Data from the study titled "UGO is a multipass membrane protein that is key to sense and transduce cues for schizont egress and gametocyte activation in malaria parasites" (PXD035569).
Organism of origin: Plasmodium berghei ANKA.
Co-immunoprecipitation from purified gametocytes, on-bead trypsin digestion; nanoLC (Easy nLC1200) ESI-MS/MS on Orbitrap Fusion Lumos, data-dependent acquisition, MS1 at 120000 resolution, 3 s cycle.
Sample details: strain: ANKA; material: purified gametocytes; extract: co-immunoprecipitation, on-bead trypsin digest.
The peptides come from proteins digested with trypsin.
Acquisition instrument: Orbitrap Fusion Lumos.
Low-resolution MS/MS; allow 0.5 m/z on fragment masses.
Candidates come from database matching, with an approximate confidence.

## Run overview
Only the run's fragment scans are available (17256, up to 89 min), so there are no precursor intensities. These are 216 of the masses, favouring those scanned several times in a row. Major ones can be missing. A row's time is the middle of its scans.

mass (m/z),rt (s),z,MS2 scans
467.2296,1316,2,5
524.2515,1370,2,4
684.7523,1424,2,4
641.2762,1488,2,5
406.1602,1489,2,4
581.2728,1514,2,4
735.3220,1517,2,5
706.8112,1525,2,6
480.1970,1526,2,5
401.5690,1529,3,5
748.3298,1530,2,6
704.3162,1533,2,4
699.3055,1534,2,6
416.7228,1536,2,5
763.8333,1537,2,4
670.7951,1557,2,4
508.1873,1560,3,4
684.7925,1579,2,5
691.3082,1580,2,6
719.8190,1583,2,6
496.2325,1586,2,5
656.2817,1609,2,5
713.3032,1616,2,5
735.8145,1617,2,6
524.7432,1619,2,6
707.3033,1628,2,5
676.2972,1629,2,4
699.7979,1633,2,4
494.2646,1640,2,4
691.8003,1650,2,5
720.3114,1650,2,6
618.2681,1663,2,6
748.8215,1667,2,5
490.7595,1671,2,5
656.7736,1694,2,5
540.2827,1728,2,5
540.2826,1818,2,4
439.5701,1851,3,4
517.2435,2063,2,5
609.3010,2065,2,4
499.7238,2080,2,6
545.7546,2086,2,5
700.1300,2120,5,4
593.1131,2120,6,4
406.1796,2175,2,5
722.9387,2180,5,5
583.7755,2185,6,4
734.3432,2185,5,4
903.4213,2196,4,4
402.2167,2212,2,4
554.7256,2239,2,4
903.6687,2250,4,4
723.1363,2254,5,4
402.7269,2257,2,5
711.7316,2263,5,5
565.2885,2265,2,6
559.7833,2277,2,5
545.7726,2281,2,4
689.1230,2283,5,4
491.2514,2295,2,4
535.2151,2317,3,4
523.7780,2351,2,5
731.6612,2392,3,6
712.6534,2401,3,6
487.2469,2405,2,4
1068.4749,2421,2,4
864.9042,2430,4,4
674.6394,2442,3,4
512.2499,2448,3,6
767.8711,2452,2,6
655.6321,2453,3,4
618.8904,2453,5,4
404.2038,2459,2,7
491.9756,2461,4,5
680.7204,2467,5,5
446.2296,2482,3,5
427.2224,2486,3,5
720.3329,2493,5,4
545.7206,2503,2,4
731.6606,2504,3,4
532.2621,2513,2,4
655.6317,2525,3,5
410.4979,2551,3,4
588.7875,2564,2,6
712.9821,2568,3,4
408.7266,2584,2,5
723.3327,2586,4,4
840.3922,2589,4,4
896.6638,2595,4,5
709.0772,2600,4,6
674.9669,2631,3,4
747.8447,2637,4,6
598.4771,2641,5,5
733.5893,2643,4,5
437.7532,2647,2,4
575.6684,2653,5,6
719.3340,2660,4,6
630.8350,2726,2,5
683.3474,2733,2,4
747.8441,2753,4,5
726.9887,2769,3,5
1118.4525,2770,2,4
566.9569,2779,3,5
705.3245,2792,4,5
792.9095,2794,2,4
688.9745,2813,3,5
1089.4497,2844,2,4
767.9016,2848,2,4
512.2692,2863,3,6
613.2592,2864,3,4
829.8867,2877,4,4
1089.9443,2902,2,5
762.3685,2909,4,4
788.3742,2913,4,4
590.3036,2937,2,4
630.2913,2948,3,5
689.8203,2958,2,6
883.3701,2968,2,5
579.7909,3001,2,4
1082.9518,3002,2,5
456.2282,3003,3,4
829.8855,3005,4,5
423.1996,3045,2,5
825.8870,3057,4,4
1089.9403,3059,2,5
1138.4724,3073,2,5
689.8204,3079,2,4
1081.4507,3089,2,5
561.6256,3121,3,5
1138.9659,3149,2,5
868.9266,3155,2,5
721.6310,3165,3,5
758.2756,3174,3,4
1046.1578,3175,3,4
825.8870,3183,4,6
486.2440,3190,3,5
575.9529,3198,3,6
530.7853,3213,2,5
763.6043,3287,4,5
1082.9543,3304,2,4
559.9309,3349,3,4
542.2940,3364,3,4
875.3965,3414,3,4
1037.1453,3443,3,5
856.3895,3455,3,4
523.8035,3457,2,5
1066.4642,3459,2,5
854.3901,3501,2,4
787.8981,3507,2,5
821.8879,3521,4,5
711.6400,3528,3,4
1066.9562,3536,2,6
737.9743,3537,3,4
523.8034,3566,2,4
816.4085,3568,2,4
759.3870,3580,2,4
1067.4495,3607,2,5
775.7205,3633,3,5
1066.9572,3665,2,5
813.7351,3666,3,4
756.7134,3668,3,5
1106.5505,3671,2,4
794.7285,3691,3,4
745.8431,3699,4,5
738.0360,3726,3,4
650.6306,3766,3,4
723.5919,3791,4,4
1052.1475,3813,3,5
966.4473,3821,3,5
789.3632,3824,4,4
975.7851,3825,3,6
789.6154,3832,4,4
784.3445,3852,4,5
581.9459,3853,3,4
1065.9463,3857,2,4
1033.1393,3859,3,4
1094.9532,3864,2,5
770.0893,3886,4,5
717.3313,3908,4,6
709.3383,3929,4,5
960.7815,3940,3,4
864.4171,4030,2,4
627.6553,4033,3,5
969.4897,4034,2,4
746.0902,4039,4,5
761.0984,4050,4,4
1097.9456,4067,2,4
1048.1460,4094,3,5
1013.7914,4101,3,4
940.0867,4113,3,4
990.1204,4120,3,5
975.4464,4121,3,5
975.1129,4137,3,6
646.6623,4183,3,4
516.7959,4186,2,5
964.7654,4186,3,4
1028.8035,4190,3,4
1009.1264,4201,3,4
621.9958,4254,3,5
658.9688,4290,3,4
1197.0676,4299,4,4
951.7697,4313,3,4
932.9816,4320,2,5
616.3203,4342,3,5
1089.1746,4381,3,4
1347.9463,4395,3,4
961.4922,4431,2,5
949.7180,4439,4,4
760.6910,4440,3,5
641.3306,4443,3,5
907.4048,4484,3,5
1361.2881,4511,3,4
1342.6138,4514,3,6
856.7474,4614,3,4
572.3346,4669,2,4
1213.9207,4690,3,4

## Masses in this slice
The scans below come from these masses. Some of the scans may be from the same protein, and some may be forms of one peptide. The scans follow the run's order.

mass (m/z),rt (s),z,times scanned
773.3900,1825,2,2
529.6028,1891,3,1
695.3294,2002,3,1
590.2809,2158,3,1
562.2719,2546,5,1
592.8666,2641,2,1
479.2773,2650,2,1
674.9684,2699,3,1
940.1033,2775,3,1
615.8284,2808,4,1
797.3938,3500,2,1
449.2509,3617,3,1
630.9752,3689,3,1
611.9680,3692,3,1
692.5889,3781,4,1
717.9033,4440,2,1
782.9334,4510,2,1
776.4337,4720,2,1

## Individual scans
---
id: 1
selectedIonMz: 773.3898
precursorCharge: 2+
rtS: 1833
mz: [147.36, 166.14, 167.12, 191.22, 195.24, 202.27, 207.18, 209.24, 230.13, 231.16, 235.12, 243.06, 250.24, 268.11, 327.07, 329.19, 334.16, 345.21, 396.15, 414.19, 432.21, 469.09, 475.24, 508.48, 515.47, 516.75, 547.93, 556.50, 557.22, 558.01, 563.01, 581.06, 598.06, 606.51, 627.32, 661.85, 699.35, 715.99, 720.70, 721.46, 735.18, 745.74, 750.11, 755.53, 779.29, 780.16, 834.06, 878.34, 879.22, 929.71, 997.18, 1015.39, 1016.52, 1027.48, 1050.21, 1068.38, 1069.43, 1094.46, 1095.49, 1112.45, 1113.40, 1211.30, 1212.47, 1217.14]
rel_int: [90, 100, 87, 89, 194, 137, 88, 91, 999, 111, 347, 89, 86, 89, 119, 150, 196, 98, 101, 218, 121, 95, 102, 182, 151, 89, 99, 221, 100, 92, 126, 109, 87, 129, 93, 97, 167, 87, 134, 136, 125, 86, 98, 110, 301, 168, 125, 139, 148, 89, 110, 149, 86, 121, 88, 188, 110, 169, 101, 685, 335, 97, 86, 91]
Ions assigned: 147.36: y_1 +K, 345.21: y_3 +PT, 432.21: y_4 +S, 721.46: y_6 +TM[+57.0215], 230.13: b_2 +TQ, 329.19: b_3 +V, 414.19: y_4-18, 202.27: a_2
Assignment: TQVPHVYTM[+57.0215]SPTK (60%) / TQVPH[+57.0215]VYTMSPTK (5%) / something unlisted (35%)
Too few site-determining ions to place the modification firmly.

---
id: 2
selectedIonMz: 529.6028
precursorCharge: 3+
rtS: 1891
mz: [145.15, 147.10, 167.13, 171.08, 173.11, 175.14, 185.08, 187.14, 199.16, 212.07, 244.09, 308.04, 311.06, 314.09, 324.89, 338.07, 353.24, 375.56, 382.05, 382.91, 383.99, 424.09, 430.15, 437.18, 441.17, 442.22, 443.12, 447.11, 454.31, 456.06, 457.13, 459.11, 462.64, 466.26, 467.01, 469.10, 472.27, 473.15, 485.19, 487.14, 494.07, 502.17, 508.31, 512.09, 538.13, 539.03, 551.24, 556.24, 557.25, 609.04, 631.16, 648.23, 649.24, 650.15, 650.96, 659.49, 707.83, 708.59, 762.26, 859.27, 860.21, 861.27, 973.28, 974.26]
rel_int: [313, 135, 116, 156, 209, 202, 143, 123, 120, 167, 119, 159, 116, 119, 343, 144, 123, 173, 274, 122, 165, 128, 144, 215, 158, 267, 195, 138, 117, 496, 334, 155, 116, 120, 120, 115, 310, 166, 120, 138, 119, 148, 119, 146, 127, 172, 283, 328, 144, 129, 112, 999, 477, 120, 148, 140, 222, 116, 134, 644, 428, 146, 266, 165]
Ions assigned: 175.14: y_1 +R, 338.07: y_2 +Y, 437.18: y_3 +V, 648.23: y_5 +PN, 324.89: y_5^2+, 762.26: y_6 +N, 859.27: y_7 +P, 430.15: y_7^2+, 973.28: y_8 +N, 487.14: y_8^2+, 609.04: y_10^2+ +DK, 659.49: y_11^2+ +T, 707.83: y_12^2+ +P, 472.27: y_12^3+, 173.11: b_2 +AT, 145.15: a_2, 551.24: y_4 or y_9^2+, 649.24: y_5 iso1, 860.21: y_7 iso1, 974.26: y_8 iso1
Assignment: ATPTDKNPNPNVYR (99%)

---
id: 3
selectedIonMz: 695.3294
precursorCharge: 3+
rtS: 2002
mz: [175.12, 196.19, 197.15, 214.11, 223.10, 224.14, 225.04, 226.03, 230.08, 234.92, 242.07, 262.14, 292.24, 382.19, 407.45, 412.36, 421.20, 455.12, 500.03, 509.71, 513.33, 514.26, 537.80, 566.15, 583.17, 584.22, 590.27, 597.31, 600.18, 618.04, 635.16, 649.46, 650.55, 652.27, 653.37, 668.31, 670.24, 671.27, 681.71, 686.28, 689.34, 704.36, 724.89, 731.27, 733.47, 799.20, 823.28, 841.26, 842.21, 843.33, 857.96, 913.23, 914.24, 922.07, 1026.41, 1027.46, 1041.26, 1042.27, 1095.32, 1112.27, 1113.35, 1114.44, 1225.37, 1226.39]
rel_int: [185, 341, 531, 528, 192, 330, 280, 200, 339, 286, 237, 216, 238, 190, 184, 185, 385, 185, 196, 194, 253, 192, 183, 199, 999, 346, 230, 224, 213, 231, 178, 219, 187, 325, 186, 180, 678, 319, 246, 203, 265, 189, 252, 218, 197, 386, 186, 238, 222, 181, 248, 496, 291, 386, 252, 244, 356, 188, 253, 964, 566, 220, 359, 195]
Ions assigned: 175.12: y_1 +R, 262.14: y_2 +S, 583.17: y_5 +PSH, 292.24: y_5^2+, 670.24: y_6 +S, 799.20: y_7 +E, 913.23: y_8 +N, 1041.26: y_9 +Q, 1112.27: y_10 +A, 1225.37: y_11 +I, 681.71: y_12^2+ +H, 922.07: y_16^2+, 242.07: b_2 +QL, 635.16: b_5 +YET, 566.15: y_5-17, 618.04: b_5-17, 841.26: b_7-18, 513.33: b_9-18^2+, 214.11: a_2, 689.34: parent-18^3+, 584.22: y_5 iso1, 671.27: y_6 iso1, 914.24: y_8 iso1, 1042.27: y_9 iso1, 1113.35: y_10 iso1, 1226.39: y_11 iso1
Assignment: QLYETSHIAQNESPSHSR (99%)

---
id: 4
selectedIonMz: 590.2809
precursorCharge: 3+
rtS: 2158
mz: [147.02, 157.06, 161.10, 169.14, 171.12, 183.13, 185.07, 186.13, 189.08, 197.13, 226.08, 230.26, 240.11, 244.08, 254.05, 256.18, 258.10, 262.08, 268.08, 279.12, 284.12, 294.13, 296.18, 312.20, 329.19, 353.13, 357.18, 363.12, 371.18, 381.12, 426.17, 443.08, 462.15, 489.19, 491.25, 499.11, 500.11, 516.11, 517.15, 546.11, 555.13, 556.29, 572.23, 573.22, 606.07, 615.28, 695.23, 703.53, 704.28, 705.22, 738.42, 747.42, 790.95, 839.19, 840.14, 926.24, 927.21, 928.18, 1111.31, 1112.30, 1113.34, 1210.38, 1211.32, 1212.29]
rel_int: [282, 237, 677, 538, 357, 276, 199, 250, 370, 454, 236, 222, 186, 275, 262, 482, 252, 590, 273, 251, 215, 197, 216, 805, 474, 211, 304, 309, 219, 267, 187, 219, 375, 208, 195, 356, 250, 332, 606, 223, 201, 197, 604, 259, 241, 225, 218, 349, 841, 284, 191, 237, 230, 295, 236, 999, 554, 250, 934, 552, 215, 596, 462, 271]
Ions assigned: 839.19: y_6, 926.24: y_7 +S, 1111.31: y_8 +K[+57.0215], 371.18: y_8^3+, 1210.38: y_9 +V, 606.07: y_9^2+, 704.28: y_11^2+ +PV, 747.42: y_12^2+ +S, 790.95: y_13^2+ +S, 189.08: b_2 +TS, 363.12: b_4 +SS, 738.42: y_12-18^2+, 258.10: b_3-18, 161.10: a_2, 927.21: y_7 iso1, 1112.30: y_8 iso1, 1211.32: y_9 iso1
Assignment: TSSSPVVK[+57.0215]SFNRNEC[+57.0215] (85%) / something unlisted (15%)

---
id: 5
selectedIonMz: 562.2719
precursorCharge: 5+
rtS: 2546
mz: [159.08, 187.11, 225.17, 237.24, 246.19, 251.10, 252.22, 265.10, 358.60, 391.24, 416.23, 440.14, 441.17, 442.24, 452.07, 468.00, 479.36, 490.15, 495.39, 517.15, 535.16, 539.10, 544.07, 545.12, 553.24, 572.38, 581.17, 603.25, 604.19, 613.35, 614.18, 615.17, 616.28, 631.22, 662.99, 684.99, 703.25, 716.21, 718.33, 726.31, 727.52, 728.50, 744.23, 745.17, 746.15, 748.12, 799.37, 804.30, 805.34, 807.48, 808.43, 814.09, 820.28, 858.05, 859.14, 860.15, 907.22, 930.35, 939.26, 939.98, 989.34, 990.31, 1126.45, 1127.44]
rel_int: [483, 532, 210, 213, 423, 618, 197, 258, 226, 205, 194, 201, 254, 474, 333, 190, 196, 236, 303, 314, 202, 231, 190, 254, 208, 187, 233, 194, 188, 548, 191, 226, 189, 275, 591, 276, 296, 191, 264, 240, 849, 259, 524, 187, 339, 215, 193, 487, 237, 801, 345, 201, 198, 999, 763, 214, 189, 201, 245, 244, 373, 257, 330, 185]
Ions assigned: 246.19: y_2 +VK, 442.24: y_4 +PV, 265.10: y_5^2+ +S, 804.30: y_8 +TSS, 989.34: y_9 +K[+57.0215], 495.39: y_9^2+, 1126.45: y_10 +H, 613.35: y_11^2+ +V, 662.99: y_12^2+ +V, 727.52: y_13^2+ +E, 807.48: y_14^2+ +C[+57.0215], 858.05: y_15^2+ +T, 572.38: y_15^3+, 939.26: y_16^2+ +Y, 748.12: y_19^3+ +HNL, 820.28: y_21^3+ +ES, 187.11: b_2 +AD, 930.35: b_8, 159.08: a_2, 703.25: y_7 or b_6, 805.34: y_8 iso1, 990.31: y_9 iso1, 1127.44: y_10 iso1
Assignment: ADYESHNLYTC[+57.0215]EVVHK[+57.0215]TSSSPVVK (40%) / ADYESHNLYTC[+57.0215]EVVH[+57.0215]KTSSSPVVK (40%) / ADYESHNLYTC[+57.0215]E[+57.0215]VVHKTSSSPVVK (10%)
Too few site-determining ions to place the modification firmly.

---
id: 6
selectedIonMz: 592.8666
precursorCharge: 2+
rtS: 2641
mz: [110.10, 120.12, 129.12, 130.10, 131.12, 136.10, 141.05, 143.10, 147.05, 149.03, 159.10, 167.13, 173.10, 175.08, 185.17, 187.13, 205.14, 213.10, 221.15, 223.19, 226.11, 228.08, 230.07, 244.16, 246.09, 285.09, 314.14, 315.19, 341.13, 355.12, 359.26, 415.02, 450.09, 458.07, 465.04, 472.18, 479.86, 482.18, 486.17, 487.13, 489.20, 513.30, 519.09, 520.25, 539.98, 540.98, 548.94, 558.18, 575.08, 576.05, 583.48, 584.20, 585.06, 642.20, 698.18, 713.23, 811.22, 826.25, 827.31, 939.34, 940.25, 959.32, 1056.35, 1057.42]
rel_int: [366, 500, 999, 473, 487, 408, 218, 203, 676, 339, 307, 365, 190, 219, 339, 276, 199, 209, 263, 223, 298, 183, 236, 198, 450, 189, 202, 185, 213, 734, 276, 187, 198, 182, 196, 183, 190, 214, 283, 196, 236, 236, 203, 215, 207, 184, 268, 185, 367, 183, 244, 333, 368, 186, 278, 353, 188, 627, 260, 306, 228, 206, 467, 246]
Ions assigned: 147.05: y_1 +K, 246.09: y_2 +V, 359.26: y_3 +I, 472.18: y_4 +I, 642.20: y_6 +AV, 959.32: y_9 +DTT, 1056.35: y_10 +P, 226.11: b_2 +KP, 341.13: b_3 +D, 713.23: b_7, 826.25: b_8 +I, 939.34: b_9 +I, 129.12: y_1-18, 228.08: y_2-18, 827.31: b_8 iso1, 940.25: b_9 iso1, 1057.42: y_10 iso1
Assignment: KPDTTAVIIVK (99%)

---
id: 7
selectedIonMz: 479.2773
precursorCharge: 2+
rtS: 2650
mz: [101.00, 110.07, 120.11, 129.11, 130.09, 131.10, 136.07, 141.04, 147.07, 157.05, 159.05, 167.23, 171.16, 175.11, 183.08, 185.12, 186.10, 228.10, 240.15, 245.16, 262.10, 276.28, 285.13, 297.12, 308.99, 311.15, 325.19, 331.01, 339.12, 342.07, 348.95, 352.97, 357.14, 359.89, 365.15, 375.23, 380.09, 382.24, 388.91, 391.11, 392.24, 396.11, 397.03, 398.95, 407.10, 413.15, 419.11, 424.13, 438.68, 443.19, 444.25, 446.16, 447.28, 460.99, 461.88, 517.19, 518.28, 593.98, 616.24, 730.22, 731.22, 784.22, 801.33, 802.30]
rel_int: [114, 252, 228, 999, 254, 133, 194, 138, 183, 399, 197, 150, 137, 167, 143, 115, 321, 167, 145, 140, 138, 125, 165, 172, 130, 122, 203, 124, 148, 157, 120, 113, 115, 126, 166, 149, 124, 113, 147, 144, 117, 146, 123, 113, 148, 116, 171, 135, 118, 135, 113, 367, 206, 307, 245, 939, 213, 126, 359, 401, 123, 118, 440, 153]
Ions assigned: 175.11: y_1 +R, 262.10: y_2 +S, 375.23: y_3 +L, 446.16: y_4 +A, 517.19: y_5 +A, 616.24: y_6 +V, 730.22: y_7 +N, 801.33: y_8 +A, 228.10: b_3 +GVA, 342.07: b_4 +N, 424.13: b_5-17, 129.11: a_2, 157.05: b_2 or y_1-18, 518.28: y_5 iso1, 731.22: y_7 iso1, 802.30: y_8 iso1
Assignment: GVANVAALSR (99%)

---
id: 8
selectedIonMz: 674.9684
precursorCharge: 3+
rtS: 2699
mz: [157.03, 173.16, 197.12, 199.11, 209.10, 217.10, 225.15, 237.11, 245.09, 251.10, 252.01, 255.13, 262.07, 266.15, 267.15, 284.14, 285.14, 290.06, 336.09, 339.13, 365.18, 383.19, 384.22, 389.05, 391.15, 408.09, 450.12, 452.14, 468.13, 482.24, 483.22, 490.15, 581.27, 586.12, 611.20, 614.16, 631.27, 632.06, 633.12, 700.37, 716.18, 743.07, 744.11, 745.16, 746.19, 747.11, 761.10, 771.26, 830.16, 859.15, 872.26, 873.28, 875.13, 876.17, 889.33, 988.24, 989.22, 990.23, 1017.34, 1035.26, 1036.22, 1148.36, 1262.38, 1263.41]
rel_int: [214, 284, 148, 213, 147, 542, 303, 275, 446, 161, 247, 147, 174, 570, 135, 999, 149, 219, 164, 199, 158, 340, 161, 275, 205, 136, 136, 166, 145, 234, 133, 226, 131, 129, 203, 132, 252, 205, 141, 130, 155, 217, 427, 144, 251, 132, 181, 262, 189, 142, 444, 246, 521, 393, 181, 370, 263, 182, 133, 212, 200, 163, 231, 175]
Ions assigned: -
Assignment: no reliable match

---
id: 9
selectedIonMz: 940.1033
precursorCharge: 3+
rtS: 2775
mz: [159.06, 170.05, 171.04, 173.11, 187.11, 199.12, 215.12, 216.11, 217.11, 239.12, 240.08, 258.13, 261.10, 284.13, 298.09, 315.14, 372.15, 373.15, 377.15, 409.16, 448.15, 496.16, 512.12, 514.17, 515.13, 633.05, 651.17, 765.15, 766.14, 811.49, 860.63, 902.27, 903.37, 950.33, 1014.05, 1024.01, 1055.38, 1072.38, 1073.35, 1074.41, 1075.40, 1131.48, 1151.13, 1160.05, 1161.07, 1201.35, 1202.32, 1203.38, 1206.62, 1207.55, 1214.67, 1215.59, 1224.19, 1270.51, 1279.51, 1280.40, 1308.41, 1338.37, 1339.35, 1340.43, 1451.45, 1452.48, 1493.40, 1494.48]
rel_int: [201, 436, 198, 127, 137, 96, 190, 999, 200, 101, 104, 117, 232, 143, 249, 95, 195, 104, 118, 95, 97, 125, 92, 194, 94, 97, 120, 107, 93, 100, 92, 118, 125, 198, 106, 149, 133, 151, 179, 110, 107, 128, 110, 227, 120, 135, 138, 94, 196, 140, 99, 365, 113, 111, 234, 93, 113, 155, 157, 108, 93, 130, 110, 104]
Ions assigned: 377.15: y_3 +TEK, 514.17: y_4 +H, 651.17: y_5 +H, 765.15: y_6 +N, 1072.38: y_9 +GLH, 1201.35: y_10 +E, 1338.37: y_11 +H, 1451.45: y_12 +L, 1131.48: y_19^2+, 496.16: y_4-18, 1055.38: y_9-17, 159.06: W immonium
Assignment: NWEAGNTFTC[+57.0215]SVLHEGLHNHHTEK (80%) / WNEAGNTFTC[+57.0215]SVLHEGLHNHHTEK (5%)
The peaks leave doubt about the order of one residue pair.

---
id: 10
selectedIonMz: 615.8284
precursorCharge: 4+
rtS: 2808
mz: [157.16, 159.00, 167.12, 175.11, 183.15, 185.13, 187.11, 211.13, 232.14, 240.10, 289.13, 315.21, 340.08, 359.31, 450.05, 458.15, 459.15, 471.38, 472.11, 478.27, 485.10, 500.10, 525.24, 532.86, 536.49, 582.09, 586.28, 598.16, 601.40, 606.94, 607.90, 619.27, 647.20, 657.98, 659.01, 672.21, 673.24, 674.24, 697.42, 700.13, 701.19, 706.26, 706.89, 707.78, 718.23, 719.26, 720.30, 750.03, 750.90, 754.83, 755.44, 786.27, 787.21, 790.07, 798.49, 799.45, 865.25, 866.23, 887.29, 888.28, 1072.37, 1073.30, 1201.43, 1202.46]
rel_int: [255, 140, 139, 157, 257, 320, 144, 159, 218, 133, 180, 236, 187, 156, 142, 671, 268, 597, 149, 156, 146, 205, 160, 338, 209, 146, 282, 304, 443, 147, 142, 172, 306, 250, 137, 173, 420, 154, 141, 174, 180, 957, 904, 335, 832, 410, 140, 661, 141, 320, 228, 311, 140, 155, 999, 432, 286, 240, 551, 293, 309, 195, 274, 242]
Ions assigned: 175.11: y_1 +R, 232.14: y_2 +G, 458.15: y_4 +PE, 586.28: y_5 +K, 673.24: y_6 +S, 786.27: y_7 +I, 887.29: y_8 +T, 1072.37: y_9 +K[+57.0215], 1201.43: y_10 +E, 601.40: y_10^2+, 706.26: y_12^2+ +PI, 471.38: y_12^3+, 750.03: y_13^2+ +S, 798.49: y_14^2+ +P, 532.86: y_14^3+, 647.20: b_6, 718.23: b_7 +A, 865.25: b_8 +F, 697.42: y_12-18^2+, 472.11: b_4-17, 700.13: b_7-18, 701.19: b_7-17, 289.13: b_2 or b_5^2+, 525.24: b_10^2+ or b_14^3+, 657.98: y_11^2+ or y_18^3+, 459.15: y_4 iso1, 674.24: y_6 iso1, 719.26: b_7 iso1, 888.28: y_8 iso1, 1073.30: y_9 iso1, 1202.46: y_10 iso1
Assignment: C[+57.0215]KVTSAAFPSPIEK[+57.0215]TISKPEGR (75%) / C[+57.0215]KVTSAAFPSPIE[+57.0215]KTISKPEGR (15%)
Too few site-determining ions to place the modification firmly.

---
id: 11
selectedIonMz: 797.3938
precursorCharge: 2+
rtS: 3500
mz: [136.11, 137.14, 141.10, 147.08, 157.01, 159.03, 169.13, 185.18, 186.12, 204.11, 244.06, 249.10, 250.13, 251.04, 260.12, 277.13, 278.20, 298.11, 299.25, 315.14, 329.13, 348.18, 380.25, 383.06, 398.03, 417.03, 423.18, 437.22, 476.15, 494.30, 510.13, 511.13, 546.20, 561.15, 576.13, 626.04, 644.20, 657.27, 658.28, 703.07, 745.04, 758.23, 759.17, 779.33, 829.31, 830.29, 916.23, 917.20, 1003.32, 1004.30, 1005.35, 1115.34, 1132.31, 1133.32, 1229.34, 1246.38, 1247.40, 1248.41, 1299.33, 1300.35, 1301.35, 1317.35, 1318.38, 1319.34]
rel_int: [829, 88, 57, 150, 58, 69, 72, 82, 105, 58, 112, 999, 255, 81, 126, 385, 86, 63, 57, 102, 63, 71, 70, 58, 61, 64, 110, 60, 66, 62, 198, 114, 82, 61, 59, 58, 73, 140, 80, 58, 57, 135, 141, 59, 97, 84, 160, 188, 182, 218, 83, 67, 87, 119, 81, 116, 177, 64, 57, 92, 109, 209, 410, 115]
Ions assigned: 147.08: y_1 +K, 260.12: y_2 +L, 423.18: y_3 +Y, 510.13: y_4 +S, 657.27: y_5 +F, 758.23: y_6 +T, 829.31: y_7 +A, 916.23: y_8 +S, 1003.32: y_9 +S, 1132.31: y_10 +E, 1246.38: y_11 +N, 277.13: b_2 +YI, 348.18: b_3 +A, 1115.34: y_10-17, 1229.34: y_11-17, 1299.33: y_12-18, 249.10: a_2, 1317.35: y_12 or b_12-17
Assignment: YIANESSATFSYLK (99%)

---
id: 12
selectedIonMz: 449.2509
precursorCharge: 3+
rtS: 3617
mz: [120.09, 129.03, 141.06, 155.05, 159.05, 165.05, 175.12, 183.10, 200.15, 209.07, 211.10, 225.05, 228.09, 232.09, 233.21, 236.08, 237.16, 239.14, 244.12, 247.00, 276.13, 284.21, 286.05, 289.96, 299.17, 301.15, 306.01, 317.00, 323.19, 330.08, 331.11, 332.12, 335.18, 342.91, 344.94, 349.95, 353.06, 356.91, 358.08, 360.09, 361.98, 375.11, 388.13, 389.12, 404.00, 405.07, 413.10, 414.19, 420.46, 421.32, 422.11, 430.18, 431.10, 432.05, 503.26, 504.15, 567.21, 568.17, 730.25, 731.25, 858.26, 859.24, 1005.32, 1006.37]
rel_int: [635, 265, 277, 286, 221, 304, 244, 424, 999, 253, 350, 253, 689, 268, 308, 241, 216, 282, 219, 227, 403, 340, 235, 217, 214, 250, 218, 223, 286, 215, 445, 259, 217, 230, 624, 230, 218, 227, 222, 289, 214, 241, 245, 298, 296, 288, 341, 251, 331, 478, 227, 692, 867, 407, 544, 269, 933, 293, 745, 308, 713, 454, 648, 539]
Ions assigned: 175.12: y_1 +R, 232.09: y_2 +G, 331.11: y_3 +V, 430.18: y_4 +V, 567.21: y_5 +H, 284.21: y_5^2+, 730.25: y_6 +Y, 858.26: y_7 +Q, 1005.32: y_8 +F, 503.26: y_8^2+, 228.09: b_2 +IN, 323.19: b_3-18, 200.15: a_2, 120.09: F immonium, 568.17: y_5 iso1, 731.25: y_6 iso1, 859.24: y_7 iso1
Assignment: INIFQYHVVGR (99%)

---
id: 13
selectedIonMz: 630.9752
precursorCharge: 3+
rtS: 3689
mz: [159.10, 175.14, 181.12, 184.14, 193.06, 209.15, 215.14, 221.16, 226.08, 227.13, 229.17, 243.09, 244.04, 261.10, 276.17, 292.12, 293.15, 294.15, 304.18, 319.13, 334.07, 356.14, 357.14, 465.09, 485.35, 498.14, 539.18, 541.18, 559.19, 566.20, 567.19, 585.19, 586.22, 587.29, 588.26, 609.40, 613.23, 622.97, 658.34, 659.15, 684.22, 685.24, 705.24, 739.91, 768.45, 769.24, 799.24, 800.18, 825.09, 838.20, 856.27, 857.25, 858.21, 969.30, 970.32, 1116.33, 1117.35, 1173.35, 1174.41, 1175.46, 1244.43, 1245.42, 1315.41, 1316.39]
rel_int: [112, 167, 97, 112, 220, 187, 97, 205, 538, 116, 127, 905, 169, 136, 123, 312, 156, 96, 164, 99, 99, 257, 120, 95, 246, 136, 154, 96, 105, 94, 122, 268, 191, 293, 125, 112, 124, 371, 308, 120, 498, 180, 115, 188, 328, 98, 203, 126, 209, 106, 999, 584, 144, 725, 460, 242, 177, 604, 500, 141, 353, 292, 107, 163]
Ions assigned: 175.14: y_1 +R, 304.18: y_2 +E, 498.14: y_3 +H[+57.0215], 585.19: y_4 +S, 684.22: y_5 +V, 799.24: y_6 +D, 856.27: y_7 +G, 969.30: y_8 +L, 485.35: y_8^2+, 1116.33: y_9 +F, 1173.35: y_10 +G, 587.29: y_10^2+, 1244.43: y_11 +A, 622.97: y_11^2+, 1315.41: y_12 +A, 658.34: y_12^2+, 739.91: y_13^2+ +Y, 768.45: y_14^2+ +G, 825.09: y_15^2+ +I, 243.09: b_2 +NQ, 356.14: b_3 +I, 567.19: y_4-18, 838.20: y_7-18, 215.14: a_2, 559.19: b_5-17 or y_9^2+, 685.24: y_5 iso1, 800.18: y_6 iso1, 857.25: y_7 iso1, 970.32: y_8 iso1, 1117.35: y_9 iso1, 1174.41: y_10 iso1, 1245.42: y_11 iso1
Assignment: NQIGYAAGFLGDVSH[+57.0215]ER (70%) / something unlisted (30%)

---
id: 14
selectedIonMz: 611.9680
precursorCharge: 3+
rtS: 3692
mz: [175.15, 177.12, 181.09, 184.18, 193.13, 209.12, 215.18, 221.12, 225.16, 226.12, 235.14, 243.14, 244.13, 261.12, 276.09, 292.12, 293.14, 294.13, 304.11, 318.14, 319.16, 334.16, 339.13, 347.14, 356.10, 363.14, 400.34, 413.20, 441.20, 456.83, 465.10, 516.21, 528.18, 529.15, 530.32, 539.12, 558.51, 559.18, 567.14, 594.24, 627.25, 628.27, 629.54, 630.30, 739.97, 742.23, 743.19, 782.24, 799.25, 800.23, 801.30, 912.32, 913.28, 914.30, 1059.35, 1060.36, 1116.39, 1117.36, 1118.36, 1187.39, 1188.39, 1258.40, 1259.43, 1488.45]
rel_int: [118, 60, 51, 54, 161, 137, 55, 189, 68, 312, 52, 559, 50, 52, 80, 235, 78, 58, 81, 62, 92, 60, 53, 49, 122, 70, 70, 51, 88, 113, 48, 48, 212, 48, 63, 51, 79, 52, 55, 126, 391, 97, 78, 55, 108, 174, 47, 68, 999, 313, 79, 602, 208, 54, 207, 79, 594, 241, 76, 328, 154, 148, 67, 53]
Ions assigned: 175.15: y_1 +R, 304.11: y_2 +E, 441.20: y_3 +H, 221.12: y_3^2+, 528.18: y_4 +S, 627.25: y_5 +V, 742.23: y_6 +D, 799.25: y_7 +G, 912.32: y_8 +L, 456.83: y_8^2+, 1059.35: y_9 +F, 530.32: y_9^2+, 1116.39: y_10 +G, 1187.39: y_11 +A, 594.24: y_11^2+, 1258.40: y_12 +A, 739.97: y_14^2+ +GY, 243.14: b_2 +NQ, 356.10: b_3 +I, 413.20: b_4 +G, 782.24: y_7-17, 339.13: b_3-17, 529.15: y_4 iso1, 628.27: y_5 iso1, 743.19: y_6 iso1, 800.23: y_7 iso1, 913.28: y_8 iso1, 1060.36: y_9 iso1, 1117.36: y_10 iso1, 1188.39: y_11 iso1, 1259.43: y_12 iso1
Assignment: NQIGYAAGFLGDVSHER (99%)

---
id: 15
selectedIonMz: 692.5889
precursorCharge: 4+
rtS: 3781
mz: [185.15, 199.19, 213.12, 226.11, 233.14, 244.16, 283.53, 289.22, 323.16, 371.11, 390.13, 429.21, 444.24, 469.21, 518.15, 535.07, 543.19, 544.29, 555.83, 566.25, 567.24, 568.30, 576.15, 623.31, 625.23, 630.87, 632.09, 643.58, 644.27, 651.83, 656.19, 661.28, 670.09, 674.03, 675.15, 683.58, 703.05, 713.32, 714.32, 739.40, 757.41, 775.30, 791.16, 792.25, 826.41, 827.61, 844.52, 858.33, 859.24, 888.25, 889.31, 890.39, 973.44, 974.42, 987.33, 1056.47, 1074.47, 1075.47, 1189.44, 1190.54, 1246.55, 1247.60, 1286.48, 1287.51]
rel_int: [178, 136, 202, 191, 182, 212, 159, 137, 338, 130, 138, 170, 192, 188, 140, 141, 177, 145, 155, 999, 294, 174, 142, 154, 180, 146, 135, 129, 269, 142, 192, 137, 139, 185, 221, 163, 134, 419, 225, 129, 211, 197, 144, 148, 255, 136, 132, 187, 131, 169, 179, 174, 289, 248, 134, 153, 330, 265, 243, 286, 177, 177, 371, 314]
Ions assigned: 244.16: y_2 +PK, 469.21: y_4 +PK, 566.25: y_5 +P, 713.32: y_6 +F, 826.41: y_7 +I, 973.44: y_8 +F, 1246.55: y_11 +SSV, 390.13: b_4, 518.15: b_5 +K, 775.30: b_7 +PC[+57.0215], 888.25: b_8 +I, 567.24: y_5 iso1, 714.32: y_6 iso1
Assignment: GGDC[+57.0215]KPC[+57.0215]IC[+57.0215]TGSEVSSVFIFPPKPK (90%)

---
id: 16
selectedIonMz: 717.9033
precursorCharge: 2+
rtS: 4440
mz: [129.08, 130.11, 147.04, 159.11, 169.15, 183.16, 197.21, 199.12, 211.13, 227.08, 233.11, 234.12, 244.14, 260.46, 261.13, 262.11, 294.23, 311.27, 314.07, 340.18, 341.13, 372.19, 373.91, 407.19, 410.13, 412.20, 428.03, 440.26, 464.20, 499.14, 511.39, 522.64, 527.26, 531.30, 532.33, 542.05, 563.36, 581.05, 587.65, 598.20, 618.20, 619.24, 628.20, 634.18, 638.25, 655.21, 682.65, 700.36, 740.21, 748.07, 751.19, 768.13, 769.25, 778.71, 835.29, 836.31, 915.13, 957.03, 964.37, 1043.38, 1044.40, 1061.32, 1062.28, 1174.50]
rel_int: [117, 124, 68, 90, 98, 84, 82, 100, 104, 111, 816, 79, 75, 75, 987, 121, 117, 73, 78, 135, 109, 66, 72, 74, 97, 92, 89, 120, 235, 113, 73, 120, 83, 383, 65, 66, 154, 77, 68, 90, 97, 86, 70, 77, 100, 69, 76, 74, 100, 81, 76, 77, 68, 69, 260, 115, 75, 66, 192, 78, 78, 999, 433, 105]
Ions assigned: 147.04: y_1 +K, 294.23: y_2 +F, 407.19: y_3 +L, 464.20: y_4 +G, 563.36: y_5 +V, 634.18: y_6 +A, 835.29: y_8 +SN, 964.37: y_9 +E, 1061.32: y_10 +P, 531.30: y_10^2+, 1174.50: y_11 +I, 587.65: y_11^2+, 261.13: b_2 +IF, 129.08: y_1-18, 130.11: y_1-17, 1043.38: y_10-18, 1044.40: y_10-17, 233.11: a_2, 836.31: y_8 iso1, 1062.28: y_10 iso1
Assignment: IFIPESNAVGLFK (99%)

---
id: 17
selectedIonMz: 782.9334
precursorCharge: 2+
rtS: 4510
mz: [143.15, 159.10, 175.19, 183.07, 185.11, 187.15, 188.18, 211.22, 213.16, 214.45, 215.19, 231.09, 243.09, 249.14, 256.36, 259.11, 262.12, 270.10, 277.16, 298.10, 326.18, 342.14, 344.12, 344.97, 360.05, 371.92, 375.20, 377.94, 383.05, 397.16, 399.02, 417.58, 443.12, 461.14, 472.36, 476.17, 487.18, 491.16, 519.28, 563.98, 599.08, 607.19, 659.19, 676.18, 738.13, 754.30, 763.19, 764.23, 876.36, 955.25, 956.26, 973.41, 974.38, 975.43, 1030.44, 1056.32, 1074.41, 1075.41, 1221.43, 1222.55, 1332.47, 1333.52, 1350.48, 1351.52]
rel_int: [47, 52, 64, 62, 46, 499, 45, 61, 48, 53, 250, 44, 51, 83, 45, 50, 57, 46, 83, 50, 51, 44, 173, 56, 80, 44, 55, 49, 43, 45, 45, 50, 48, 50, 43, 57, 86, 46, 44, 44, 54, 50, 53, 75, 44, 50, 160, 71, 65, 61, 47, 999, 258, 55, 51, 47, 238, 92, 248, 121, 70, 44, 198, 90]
Ions assigned: 262.12: y_2 +SR, 375.20: y_3 +L, 476.17: y_4 +T, 676.18: y_6 +SL, 763.19: y_7 +S, 876.36: y_8 +I, 973.41: y_9 +P, 487.18: y_9^2+, 1074.41: y_10 +T, 1221.43: y_11 +F, 1350.48: y_12 +E, 215.19: b_2 +TI, 344.12: b_3 +E, 491.16: b_4 +F, 659.19: y_6-17, 1056.32: y_10-18, 1332.47: y_12-18, 326.18: b_3-18, 187.15: a_2, 764.23: y_7 iso1, 974.38: y_9 iso1, 1075.41: y_10 iso1, 1222.55: y_11 iso1, 1351.52: y_12 iso1
Assignment: TIEFTPISSLTLSR (99%)

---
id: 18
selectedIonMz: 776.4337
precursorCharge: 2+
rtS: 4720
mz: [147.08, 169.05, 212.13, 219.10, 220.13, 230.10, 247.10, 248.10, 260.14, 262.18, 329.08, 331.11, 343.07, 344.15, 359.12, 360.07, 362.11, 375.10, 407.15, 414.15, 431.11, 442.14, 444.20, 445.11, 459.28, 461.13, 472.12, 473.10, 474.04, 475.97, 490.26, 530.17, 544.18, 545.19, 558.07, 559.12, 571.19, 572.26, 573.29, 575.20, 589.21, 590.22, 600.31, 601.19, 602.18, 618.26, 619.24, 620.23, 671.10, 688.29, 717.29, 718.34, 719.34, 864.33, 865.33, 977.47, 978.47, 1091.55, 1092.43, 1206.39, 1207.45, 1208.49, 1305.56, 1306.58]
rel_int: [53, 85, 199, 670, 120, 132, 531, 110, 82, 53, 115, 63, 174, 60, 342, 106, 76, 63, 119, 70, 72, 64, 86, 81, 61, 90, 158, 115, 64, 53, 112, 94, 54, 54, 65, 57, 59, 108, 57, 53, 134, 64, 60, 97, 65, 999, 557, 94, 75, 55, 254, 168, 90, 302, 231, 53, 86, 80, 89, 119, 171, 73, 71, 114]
Ions assigned: 147.08: y_1 +K, 260.14: y_2 +L, 407.15: y_3 +F, 618.26: y_5 +PN, 717.29: y_6 +V, 359.12: y_6^2+, 864.33: y_7 +F, 977.47: y_8 +L, 1091.55: y_9 +N, 1206.39: y_10 +D, 1305.56: y_11 +V, 247.10: b_2 +VF, 461.13: b_4 +VD, 575.20: b_5 +N, 688.29: b_6 +L, 600.31: y_5-18, 601.19: y_5-17, 329.08: b_3-17, 558.07: b_5-17, 219.10: a_2
Assignment: VFVDNLFVPNFLK (99%)

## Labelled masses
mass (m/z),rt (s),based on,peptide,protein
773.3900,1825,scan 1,TQVPHVYTM[+57.0215]SPTK (uncertain),-
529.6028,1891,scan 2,ATPTDKNPNPNVYR,60S ribosomal protein L18a (A0A509ASX0)
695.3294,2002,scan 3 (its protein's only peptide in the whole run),QLYETSHIAQNESPSHSR,Tryptophan-rich protein (A0A509AJ75) (rests on one peptide)
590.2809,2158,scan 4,TSSSPVVK[+57.0215]SFNRNEC[+57.0215],-
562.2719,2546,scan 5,ADYESHNLYTC[+57.0215]EVVHK[+57.0215]TSSSPVVK (site uncertain),-
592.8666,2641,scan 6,KPDTTAVIIVK,"60S ribosomal protein L38, putative (A0A509AJP7)"
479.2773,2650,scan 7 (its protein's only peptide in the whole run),GVANVAALSR,60S acidic ribosomal protein P0 (Q8MZJ7) (rests on one peptide)
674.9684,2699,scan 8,no label,-
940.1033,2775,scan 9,NWEAGNTFTC[+57.0215]SVLHEGLHNHHTEK (uncertain),-
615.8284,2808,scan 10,C[+57.0215]KVTSAAFPSPIEK[+57.0215]TISKPEGR (site uncertain),-
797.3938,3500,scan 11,YIANESSATFSYLK,Membrane associated histidine-rich protein 1a (A0A509ALB6)
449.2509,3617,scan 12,INIFQYHVVGR,60S ribosomal protein L18a (A0A509ASX0)
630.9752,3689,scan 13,NQIGYAAGFLGDVSH[+57.0215]ER (uncertain),"Membrane associated histidine-rich protein 1a (A0A509ALB6), if the peptide is right"
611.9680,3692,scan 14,NQIGYAAGFLGDVSHER,Membrane associated histidine-rich protein 1a (A0A509ALB6)
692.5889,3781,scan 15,GGDC[+57.0215]KPC[+57.0215]IC[+57.0215]TGSEVSSVFIFPPKPK,-
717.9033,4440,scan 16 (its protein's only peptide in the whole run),IFIPESNAVGLFK,Uncharacterized protein (A0A509APT5) (rests on one peptide)
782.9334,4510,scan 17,TIEFTPISSLTLSR,Uncharacterized protein (A0A509AJ18)
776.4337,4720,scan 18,VFVDNLFVPNFLK,Exported protein IBIS1 (A0A509AT96)

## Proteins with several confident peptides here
- Scans 2 and 12: 2 peptides of 60S ribosomal protein L18a (PBANKA_1354400, A0A509ASX0). These scans cover residues 11-35 of its 184 residues.
- Scans 11 and 14: 2 peptides of Membrane associated histidine-rich protein 1a (PBANKA_1145800, A0A509ALB6). These scans cover residues 28-41 and 136-152 of its 179 residues. Scan 13 may belong here too.